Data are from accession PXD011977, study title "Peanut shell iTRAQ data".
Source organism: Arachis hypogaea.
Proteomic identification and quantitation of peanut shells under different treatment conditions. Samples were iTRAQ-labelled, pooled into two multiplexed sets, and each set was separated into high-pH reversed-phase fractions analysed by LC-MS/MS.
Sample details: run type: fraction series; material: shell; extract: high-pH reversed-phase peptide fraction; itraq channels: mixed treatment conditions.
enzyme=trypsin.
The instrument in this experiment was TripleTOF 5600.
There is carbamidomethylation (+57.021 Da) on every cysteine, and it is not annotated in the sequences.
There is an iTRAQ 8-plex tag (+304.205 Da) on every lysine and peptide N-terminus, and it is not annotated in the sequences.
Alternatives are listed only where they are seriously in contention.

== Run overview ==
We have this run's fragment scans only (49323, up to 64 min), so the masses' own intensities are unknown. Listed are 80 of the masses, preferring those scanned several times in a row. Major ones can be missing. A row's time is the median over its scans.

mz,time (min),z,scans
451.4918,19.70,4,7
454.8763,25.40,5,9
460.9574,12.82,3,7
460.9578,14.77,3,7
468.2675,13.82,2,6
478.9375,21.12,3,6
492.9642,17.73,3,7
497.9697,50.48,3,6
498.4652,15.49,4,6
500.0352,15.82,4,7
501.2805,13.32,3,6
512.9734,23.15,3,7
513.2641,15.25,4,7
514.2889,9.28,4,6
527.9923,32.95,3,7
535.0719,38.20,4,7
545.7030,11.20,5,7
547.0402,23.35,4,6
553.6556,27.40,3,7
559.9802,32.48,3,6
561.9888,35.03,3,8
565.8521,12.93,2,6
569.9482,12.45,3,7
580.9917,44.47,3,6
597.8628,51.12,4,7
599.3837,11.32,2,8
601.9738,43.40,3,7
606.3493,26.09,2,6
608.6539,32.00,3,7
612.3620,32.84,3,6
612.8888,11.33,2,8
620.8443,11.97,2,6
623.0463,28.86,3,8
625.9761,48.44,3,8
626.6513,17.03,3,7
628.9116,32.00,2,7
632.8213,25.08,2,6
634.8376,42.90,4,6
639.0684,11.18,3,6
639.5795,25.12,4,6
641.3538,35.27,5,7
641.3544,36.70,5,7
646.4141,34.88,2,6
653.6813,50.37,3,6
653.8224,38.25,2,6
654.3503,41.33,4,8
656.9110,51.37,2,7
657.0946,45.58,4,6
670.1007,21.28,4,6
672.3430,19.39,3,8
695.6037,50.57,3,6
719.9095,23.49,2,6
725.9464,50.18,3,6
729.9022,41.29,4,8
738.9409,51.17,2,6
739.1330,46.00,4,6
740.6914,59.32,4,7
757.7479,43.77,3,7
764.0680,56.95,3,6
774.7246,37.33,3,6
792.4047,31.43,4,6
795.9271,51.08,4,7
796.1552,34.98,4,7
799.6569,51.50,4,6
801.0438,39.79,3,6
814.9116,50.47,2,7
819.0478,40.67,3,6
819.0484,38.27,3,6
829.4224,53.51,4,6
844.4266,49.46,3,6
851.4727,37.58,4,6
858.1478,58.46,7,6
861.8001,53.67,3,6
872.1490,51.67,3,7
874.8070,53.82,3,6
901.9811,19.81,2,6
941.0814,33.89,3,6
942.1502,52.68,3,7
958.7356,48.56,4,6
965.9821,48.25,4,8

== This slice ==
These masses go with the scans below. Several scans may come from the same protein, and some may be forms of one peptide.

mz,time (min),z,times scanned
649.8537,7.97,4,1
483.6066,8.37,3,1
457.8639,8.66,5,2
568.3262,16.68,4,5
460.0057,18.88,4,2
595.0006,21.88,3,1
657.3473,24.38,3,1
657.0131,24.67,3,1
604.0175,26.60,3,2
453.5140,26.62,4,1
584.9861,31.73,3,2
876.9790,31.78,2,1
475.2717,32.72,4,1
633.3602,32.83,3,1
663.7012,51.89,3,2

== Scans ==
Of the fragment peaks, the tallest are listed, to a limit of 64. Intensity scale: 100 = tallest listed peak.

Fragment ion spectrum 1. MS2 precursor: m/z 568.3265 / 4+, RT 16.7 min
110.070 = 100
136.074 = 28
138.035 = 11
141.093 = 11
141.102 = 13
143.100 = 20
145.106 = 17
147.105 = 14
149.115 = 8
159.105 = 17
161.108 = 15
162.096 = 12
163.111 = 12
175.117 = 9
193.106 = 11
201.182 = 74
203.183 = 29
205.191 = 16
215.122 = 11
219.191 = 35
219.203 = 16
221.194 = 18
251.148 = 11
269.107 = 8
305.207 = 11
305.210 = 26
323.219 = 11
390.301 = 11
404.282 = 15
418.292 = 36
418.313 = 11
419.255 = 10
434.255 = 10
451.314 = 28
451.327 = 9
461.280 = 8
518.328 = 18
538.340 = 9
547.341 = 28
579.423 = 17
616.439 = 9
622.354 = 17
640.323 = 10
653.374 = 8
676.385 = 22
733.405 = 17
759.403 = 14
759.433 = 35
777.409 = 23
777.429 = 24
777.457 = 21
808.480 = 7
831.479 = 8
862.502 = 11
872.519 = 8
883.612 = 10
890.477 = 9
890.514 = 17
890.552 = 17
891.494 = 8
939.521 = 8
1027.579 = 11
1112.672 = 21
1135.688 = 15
Call: IEETLHMGGN[Deamidated]KK
Estimated confidence: fairly confident
Alternatives: IEETLHMGGNKK selected as M+1 [doubtful]
A deamidated peptide is hard to tell from a heavier isotope of the unmodified one.
Protein: Uncharacterized protein (Ahy_A06g029141, A0A445CSM1)
Peak labels for the leading candidate: 451.314 y1, 883.612 y2, 1112.672 y5, 862.502 y10++, 418.292 b1, 547.341 b2, 676.385 b3, 777.429 b4, 890.514 b5, 1027.579 b6, 759.433 b4-H2O, 872.519 b5-H2O, 390.301 a1, 110.070 H immonium, 305.210 whole tag

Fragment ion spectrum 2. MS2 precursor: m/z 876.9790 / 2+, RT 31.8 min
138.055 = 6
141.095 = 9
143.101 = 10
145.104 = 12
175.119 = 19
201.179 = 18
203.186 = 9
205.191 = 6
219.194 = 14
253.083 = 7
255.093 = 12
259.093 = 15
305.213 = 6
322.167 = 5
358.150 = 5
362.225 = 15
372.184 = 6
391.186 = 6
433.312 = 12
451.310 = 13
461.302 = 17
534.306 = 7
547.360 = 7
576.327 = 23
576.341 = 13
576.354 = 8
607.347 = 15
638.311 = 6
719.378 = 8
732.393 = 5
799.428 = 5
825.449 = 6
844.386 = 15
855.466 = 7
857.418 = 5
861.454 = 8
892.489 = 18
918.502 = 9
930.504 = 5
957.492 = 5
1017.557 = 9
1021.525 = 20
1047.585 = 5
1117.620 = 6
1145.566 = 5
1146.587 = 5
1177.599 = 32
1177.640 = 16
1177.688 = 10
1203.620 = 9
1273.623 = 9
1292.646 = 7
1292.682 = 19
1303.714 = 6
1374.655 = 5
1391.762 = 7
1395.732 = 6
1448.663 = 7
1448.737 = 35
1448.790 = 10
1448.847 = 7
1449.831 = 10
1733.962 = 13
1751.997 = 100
Call: GVDGVEGVEGVLYR
Estimated confidence: confident
Protein: NAD(P)H dehydrogenase (quinone) (Ahy_Scaffold1g106808, A0A444WS95)
Peak labels: 175.119 y1, 607.347 y5, 892.489 y8, 1021.525 y9, 1177.640 y11, 1292.646 y12, 461.302 b2, 576.327 b3, 861.454 b6, 1017.557 b8, 1146.587 b9, 1203.620 b10, 719.378 y6-NH3, 638.311 y12-NH3++, 433.312 a2, 305.213 whole tag

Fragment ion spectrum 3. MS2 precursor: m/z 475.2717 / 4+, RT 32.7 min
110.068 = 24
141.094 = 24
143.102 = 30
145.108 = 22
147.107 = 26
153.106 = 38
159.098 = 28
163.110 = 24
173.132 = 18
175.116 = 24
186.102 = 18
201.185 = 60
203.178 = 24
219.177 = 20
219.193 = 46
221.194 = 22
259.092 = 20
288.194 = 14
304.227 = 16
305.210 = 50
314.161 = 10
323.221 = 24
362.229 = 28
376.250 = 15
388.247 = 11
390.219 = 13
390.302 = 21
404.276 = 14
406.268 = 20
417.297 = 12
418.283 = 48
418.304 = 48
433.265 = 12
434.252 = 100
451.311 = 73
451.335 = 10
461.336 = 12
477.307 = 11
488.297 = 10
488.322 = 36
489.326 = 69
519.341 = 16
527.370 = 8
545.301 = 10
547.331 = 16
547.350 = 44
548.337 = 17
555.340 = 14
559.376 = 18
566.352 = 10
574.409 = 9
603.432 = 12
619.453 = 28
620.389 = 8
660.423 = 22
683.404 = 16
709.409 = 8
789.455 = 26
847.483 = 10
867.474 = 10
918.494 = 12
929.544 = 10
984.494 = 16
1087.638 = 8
Call: ELIEEIASGSNK
Estimated confidence: confident
Protein: CL1 (Ahy_A07g036480, A0A445CGA6)
Peak labels: 451.311 y1, 709.409 y4, 867.474 y6, 434.252 b1, 547.331 b2, 660.423 b3, 789.455 b4, 918.494 b5, 548.337 y2-NH3, 390.219 y5-NH3++, 519.341 a2, 305.210 whole tag

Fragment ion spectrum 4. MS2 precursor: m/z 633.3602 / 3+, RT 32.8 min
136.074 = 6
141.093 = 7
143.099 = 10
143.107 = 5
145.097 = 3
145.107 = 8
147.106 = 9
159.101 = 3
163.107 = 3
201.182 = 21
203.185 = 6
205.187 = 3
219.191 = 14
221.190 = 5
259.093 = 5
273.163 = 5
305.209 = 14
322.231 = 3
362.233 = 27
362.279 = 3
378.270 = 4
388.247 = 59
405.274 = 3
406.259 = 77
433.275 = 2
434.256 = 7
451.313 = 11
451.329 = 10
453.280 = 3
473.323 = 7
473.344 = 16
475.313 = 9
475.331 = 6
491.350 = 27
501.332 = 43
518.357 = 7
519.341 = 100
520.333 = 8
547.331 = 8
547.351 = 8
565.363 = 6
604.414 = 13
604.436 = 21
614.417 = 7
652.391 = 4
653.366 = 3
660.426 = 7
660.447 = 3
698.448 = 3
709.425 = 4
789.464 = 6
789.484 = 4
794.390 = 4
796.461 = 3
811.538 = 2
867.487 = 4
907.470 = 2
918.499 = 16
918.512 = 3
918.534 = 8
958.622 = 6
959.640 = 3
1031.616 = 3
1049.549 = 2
Same neutral mass as scan 3, at another charge and at about the same time. Shared peaks include scan 3's b1, b2, b3, b4, b5, y1, y4 and y6.
Call: ELIEEIASGSNK
Estimated confidence: confident
Protein: CL1 (Ahy_A07g036480, A0A445CGA6)
Peak labels: 451.313 y1, 565.363 y2, 652.391 y3, 709.425 y4, 796.461 y5, 867.487 y6, 434.256 b1, 547.331 b2, 660.426 b3, 789.464 b4, 918.512 b5, 547.351 y2-H2O, 406.259 a1, 519.341 a2

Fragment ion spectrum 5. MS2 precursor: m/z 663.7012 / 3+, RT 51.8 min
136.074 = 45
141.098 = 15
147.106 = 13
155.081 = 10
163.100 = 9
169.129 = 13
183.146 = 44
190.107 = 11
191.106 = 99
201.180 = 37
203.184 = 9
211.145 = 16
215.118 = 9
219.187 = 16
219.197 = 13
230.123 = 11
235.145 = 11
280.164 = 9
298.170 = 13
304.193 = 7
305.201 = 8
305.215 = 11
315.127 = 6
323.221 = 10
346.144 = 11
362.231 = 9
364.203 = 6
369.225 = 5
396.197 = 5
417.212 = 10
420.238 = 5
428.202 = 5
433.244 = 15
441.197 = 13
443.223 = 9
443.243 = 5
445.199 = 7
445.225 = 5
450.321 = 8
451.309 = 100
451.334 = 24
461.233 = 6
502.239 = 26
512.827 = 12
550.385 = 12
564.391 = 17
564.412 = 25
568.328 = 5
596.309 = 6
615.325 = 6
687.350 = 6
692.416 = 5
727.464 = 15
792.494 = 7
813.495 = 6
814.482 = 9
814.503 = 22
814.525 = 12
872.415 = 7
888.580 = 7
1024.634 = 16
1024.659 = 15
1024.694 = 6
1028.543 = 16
Call: unassigned

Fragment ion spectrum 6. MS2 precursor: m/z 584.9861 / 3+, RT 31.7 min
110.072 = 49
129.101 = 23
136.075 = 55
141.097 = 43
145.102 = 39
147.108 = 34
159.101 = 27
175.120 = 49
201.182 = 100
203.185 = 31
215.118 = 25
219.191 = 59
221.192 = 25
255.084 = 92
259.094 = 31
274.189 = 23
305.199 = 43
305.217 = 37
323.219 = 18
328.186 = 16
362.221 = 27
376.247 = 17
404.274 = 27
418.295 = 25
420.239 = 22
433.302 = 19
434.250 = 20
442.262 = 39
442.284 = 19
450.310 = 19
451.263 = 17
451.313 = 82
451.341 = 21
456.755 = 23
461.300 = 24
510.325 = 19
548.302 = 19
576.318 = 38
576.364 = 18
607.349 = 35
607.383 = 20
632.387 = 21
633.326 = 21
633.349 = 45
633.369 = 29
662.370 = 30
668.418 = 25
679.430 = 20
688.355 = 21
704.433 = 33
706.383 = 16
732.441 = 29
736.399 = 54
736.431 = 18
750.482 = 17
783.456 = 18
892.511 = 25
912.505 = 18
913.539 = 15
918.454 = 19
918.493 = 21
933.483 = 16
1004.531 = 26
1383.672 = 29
The same neutral mass as scan 2, in a different charge state and at about the same time. Recurring here: that scan's b2, b3, y1 and y5.
Call: GVDGVEGVEGVLYR
Estimated confidence: confident
Protein: NAD(P)H dehydrogenase (quinone) (Ahy_Scaffold1g106808, A0A444WS95)
Peak labels: 175.120 y1, 451.263 y3, 607.349 y5, 736.399 y6, 461.300 b2, 576.318 b3, 633.349 b4, 918.493 b7, 433.302 a2, 136.075 Y immonium

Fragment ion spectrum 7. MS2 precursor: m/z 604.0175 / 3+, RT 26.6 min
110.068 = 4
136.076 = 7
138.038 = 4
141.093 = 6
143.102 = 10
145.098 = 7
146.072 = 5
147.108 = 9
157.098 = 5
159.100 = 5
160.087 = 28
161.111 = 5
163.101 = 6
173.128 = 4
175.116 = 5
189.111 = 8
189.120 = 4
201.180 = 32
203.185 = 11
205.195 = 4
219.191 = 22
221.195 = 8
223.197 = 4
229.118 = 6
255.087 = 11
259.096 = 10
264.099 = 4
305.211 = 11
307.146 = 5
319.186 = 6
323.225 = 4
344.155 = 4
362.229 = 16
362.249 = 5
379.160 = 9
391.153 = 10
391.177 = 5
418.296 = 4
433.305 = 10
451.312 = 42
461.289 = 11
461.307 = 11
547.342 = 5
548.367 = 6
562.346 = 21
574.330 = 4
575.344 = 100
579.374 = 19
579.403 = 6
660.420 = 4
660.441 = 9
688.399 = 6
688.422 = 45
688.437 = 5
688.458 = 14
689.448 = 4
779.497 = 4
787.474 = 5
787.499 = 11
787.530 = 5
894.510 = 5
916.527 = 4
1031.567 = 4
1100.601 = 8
Call: GVNIVEDSLQK
Estimated confidence: confident
Protein: Agenet domain-containing protein (Ahy_B05g078990, A0A444Z8R7)
Peak labels: 451.312 y1, 579.374 y2, 779.497 y4, 894.510 y5, 362.229 b1, 461.307 b2, 575.344 b3, 688.437 b4, 787.499 b5, 916.527 b6, 1031.567 b7, 562.346 y2-NH3, 1100.601 b8-H2O, 433.305 a2, 547.342 a3, 305.211 whole tag

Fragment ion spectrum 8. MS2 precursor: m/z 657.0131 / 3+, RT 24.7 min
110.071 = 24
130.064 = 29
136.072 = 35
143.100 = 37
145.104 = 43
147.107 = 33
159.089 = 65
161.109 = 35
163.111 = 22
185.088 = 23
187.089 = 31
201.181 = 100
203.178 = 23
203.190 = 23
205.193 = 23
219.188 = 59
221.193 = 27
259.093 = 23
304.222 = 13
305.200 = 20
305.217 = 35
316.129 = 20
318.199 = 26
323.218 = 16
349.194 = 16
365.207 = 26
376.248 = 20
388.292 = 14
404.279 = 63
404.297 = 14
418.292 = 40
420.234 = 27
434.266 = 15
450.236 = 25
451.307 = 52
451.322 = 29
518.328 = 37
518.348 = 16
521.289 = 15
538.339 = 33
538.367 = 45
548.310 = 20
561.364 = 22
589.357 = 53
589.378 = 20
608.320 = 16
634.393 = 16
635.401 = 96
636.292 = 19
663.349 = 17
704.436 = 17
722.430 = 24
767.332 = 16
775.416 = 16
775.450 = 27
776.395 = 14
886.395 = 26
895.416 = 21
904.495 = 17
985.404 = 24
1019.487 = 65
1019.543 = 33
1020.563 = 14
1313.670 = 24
Call: VNAWEDPMSPSK
Estimated confidence: confident
Protein: Uncharacterized protein (Ahy_A03g015391, A0A445E0G4)
Peak labels: 451.322 y1, 635.401 y3, 318.199 y3++, 722.430 y4, 404.279 b1, 518.328 b2, 589.357 b3, 775.450 b4, 904.495 b5, 704.436 y4-H2O, 561.364 a3

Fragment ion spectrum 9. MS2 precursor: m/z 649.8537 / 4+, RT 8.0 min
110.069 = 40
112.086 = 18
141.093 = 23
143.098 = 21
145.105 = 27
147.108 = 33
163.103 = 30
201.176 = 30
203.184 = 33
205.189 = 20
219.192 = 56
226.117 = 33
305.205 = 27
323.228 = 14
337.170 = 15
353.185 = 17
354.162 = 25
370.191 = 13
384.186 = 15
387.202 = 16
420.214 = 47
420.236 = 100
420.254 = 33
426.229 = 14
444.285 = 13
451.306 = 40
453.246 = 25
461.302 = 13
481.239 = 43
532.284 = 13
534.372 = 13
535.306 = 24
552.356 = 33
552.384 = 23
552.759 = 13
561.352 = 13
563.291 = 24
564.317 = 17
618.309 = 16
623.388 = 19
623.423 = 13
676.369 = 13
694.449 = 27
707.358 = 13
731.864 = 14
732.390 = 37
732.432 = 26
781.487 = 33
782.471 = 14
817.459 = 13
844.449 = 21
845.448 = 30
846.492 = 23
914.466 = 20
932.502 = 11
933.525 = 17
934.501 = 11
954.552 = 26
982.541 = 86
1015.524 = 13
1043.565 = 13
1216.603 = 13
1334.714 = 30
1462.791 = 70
Call: DPSAGIHPPSAQPQQSAATK
Estimated confidence: fairly confident
Protein: K Homology domain-containing protein (Ahy_B06g079894, A0A444YGL4)
Peak labels: 694.449 y4, 781.487 y5, 420.236 b1, 732.390 b5, 982.541 b7, 1334.714 b11, 1462.791 b12, 844.449 b14++, 353.185 PPSA internal

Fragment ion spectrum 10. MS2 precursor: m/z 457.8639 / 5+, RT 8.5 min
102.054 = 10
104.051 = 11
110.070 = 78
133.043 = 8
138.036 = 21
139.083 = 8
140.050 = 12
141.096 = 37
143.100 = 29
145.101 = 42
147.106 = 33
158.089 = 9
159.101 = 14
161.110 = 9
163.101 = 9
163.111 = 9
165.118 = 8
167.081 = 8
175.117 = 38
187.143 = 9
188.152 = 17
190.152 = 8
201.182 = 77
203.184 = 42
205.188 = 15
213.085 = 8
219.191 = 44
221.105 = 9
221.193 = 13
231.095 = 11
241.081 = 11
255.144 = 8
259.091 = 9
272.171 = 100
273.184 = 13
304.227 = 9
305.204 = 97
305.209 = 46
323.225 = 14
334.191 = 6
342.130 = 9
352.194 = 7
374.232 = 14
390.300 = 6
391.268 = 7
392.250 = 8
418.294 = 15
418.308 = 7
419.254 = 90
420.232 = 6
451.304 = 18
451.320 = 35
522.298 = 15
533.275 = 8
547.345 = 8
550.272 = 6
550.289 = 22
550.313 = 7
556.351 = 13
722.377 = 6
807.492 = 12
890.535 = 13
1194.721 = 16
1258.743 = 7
Relative to scan 1, this peptide measures about 15.01 Da heavier. Shared peaks include scan 1's b1, b2 and y1.
Call: IEETLHM[Oxidation]GGNKK
Estimated confidence: fairly confident
Protein: Uncharacterized protein (Ahy_A06g029141, A0A445CSM1)
Peak labels: 451.320 y1, 556.351 y5++, 1258.743 y6, 418.294 b1, 547.345 b2, 390.300 a1, 104.051 M immonium, 110.070 H immonium

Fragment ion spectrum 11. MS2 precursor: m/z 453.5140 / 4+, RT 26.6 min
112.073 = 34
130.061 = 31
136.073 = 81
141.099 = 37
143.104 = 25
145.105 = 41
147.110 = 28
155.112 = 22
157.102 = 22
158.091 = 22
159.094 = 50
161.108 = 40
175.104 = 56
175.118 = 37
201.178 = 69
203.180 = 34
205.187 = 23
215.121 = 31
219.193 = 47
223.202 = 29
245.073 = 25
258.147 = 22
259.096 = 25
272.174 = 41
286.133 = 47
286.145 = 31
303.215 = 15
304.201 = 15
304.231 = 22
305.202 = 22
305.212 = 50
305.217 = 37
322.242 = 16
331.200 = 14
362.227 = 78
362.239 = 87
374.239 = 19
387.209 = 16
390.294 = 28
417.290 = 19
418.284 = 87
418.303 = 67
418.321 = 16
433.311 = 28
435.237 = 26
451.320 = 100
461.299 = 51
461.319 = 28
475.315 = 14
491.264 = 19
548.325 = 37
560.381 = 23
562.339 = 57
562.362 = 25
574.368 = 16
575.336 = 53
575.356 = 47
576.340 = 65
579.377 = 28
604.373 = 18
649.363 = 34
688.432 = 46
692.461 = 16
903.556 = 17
Call: GVNIVEDSLQK selected as M+1
Estimated confidence: fairly confident
Protein: Agenet domain-containing protein (Ahy_B05g078990, A0A444Z8R7)
Peak labels: 451.320 y1, 579.377 y2, 692.461 y3, 362.239 b1, 461.299 b2, 575.336 b3, 688.432 b4, 433.311 a2, 305.212 whole tag, 576.340 b3 isotope

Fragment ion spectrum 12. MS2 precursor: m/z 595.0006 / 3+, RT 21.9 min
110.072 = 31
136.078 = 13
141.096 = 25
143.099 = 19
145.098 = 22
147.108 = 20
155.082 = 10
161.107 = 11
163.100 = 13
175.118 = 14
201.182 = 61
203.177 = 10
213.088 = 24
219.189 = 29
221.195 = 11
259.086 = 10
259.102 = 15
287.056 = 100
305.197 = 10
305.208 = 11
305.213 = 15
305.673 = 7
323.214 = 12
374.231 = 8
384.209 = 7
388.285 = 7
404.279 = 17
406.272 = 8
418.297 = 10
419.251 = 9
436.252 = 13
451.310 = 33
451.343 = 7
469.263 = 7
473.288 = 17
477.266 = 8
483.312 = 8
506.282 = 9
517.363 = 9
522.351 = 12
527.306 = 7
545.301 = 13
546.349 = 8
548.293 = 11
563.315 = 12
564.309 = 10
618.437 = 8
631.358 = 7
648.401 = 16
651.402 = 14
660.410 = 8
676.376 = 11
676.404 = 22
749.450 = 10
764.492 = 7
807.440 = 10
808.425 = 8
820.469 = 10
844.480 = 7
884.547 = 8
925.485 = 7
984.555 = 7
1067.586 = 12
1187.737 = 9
Call: NSGLMPDIEAK
Estimated confidence: confident
Protein: Agenet domain-containing protein (Ahy_B05g078990, A0A444Z8R7)
Peak labels: 451.310 y1, 522.351 y2, 651.402 y3, 764.492 y4, 419.251 b1, 506.282 b2, 563.315 b3, 676.404 b4, 807.440 b5, 374.231 y4-NH3++, 545.301 b3-H2O, 648.401 a4, 305.213 whole tag

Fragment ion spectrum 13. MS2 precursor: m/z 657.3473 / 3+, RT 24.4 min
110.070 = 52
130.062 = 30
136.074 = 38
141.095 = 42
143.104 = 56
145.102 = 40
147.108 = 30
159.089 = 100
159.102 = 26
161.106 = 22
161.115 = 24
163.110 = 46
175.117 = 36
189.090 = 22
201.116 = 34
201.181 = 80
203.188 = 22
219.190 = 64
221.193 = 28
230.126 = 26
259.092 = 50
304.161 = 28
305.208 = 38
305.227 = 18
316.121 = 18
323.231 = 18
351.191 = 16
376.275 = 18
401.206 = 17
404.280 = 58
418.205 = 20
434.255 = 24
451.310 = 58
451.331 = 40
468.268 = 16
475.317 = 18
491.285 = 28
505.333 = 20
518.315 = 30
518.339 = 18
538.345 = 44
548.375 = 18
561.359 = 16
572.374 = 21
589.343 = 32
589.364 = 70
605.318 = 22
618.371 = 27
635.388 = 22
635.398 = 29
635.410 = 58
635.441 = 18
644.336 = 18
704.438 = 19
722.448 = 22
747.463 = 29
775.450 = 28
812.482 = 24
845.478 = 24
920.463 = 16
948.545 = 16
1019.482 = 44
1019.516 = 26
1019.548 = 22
Call: VNAWEDPMSPSK selected as M+1
Estimated confidence: confident
Protein: Uncharacterized protein (Ahy_A03g015391, A0A445E0G4)
Peak labels: 451.310 y1, 538.345 y2, 635.398 y3, 722.448 y4, 404.280 b1, 518.315 b2, 589.364 b3, 775.450 b4, 1019.516 b6, 618.371 y3-NH3, 704.438 y4-H2O, 561.359 a3, 159.089 W immonium

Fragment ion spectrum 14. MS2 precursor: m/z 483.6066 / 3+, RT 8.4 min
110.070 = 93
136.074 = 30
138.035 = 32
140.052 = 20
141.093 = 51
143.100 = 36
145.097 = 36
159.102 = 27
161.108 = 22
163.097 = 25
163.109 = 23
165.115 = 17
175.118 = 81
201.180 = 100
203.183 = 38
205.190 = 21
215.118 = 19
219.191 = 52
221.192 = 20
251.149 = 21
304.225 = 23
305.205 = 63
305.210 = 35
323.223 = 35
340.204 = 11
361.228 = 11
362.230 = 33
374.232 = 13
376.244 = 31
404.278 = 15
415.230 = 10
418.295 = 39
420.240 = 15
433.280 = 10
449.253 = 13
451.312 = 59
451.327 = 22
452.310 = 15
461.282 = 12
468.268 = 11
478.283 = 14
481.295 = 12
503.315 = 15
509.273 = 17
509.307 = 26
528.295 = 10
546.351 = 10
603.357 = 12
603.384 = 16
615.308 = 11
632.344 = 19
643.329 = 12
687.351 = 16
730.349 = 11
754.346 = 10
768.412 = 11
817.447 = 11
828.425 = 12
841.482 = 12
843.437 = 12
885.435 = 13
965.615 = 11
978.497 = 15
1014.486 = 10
Call: LQGVDEATRR
Estimated confidence: leaning
Protein: Phospholipase/carboxylesterase/thioesterase domain-containing protein (Ahy_A05g022295, A0A445D0B0), if the peptide is right
Peak labels: 175.118 y1, 632.344 y5, 418.295 b1, 546.351 b2, 730.349 y6-NH3, 828.425 y7-H2O, 1014.486 y9-NH3, 305.210 whole tag

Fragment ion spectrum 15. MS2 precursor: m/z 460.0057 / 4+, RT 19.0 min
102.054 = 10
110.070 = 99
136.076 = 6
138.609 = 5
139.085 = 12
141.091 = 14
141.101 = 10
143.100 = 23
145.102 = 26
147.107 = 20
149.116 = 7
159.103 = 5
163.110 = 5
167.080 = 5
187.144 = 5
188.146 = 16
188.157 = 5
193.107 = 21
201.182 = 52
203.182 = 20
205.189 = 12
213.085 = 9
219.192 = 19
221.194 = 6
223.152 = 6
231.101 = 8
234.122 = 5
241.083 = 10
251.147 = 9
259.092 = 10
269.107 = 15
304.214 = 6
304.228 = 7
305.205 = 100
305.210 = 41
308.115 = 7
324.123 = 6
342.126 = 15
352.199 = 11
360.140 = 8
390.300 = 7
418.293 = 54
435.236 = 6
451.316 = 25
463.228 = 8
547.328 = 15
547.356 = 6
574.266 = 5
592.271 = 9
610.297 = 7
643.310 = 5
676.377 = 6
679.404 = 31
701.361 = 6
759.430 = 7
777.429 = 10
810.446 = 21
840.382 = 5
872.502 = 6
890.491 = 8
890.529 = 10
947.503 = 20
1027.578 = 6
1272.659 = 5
Relative to scan 1, this peptide measures about 433.28 Da lighter. Recurring here: scan 1's b1, b3, b4, b5, b6 and y1. Shifted by that mass: that scan's y5 to 679.404 (y4 here).
Call: IEETLHMGGNK
Estimated confidence: confident
Protein: Uncharacterized protein (Ahy_A06g029141, A0A445CSM1)
Peak labels: 451.316 y1, 679.404 y4, 810.446 y5, 947.503 y6, 418.293 b1, 676.377 b3, 777.429 b4, 890.529 b5, 1027.578 b6, 1272.659 b9, 701.361 y10-H2O++, 759.430 b4-H2O, 872.502 b5-H2O, 390.300 a1, 352.199 TLH internal, 360.140 EET internal, 102.054 E immonium, 110.070 H immonium, 305.210 whole tag

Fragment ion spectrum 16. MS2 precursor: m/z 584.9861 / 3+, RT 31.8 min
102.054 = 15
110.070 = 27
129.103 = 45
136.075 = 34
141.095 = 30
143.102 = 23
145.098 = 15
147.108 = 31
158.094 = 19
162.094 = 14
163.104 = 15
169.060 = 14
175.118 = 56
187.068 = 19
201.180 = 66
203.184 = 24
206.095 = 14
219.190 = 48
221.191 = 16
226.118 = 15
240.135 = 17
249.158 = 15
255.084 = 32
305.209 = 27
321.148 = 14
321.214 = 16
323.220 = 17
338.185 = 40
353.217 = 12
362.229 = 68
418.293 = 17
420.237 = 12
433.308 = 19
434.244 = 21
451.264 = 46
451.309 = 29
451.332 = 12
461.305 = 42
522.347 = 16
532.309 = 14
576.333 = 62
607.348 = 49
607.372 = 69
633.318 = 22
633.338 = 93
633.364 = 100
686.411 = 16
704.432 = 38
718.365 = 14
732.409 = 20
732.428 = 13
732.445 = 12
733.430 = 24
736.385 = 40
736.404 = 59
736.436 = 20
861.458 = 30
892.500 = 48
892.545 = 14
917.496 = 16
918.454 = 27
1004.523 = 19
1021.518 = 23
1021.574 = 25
Same precursor as scan 6 and at about the same time. Shared peaks include that scan's b2, b4, y1, y3, y5 and y6.
Call: GVDGVEGVEGVLYR
Estimated confidence: confident
Protein: NAD(P)H dehydrogenase (quinone) (Ahy_Scaffold1g106808, A0A444WS95)
Peak labels: 175.118 y1, 338.185 y2, 451.264 y3, 607.348 y5, 736.404 y6, 892.500 y8, 1021.518 y9, 362.229 b1, 461.305 b2, 576.333 b3, 633.364 b4, 732.428 b5, 861.458 b6, 158.094 y1-NH3, 434.244 y3-NH3, 1004.523 y9-NH3, 433.308 a2, 704.432 a5, 136.075 Y immonium

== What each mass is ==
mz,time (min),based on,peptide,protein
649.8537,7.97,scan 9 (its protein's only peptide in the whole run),DPSAGIHPPSAQPQQSAATK,K Homology domain-containing protein (A0A444YGL4) (rests on one peptide)
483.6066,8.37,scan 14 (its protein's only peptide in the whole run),LQGVDEATRR (uncertain),"Phospholipase/carboxylesterase/thioesterase domain-containing protein (A0A445D0B0), if the peptide is right (rests on one peptide)"
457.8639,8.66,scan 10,IEETLHM[Oxidation]GGNKK,Uncharacterized protein (A0A445CSM1)
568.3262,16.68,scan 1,IEETLHMGGN[Deamidated]KK,Uncharacterized protein (A0A445CSM1)
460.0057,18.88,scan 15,IEETLHMGGNK,Uncharacterized protein (A0A445CSM1)
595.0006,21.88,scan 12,NSGLMPDIEAK,Agenet domain-containing protein (A0A444Z8R7)
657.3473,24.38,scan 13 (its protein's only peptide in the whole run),VNAWEDPMSPSK selected as M+1,Uncharacterized protein (A0A445E0G4) (rests on one peptide)
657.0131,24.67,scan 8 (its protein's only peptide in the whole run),VNAWEDPMSPSK,Uncharacterized protein (A0A445E0G4) (rests on one peptide)
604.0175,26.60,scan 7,GVNIVEDSLQK,Agenet domain-containing protein (A0A444Z8R7)
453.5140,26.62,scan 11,GVNIVEDSLQK selected as M+1,Agenet domain-containing protein (A0A444Z8R7)
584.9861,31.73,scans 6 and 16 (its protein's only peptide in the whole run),GVDGVEGVEGVLYR,NAD(P)H dehydrogenase (quinone) (A0A444WS95) (rests on one peptide)
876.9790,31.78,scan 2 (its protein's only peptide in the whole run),GVDGVEGVEGVLYR,NAD(P)H dehydrogenase (quinone) (A0A444WS95) (rests on one peptide)
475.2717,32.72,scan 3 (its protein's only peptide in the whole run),ELIEEIASGSNK,CL1 (A0A445CGA6) (rests on one peptide)
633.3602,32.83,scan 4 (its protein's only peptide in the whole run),ELIEEIASGSNK,CL1 (A0A445CGA6) (rests on one peptide)
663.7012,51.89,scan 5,unknown,-

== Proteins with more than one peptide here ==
- Scans 1, 10 and 15: 2 peptides of Uncharacterized protein (Ahy_A06g029141, A0A445CSM1). These scans cover residues 545-556 of its 667 residues.
- Scans 7, 11 and 12: 2 peptides of Agenet domain-containing protein (Ahy_B05g078990, A0A444Z8R7). These scans cover residues 340-350 and 1360-1370 of its 2097 residues.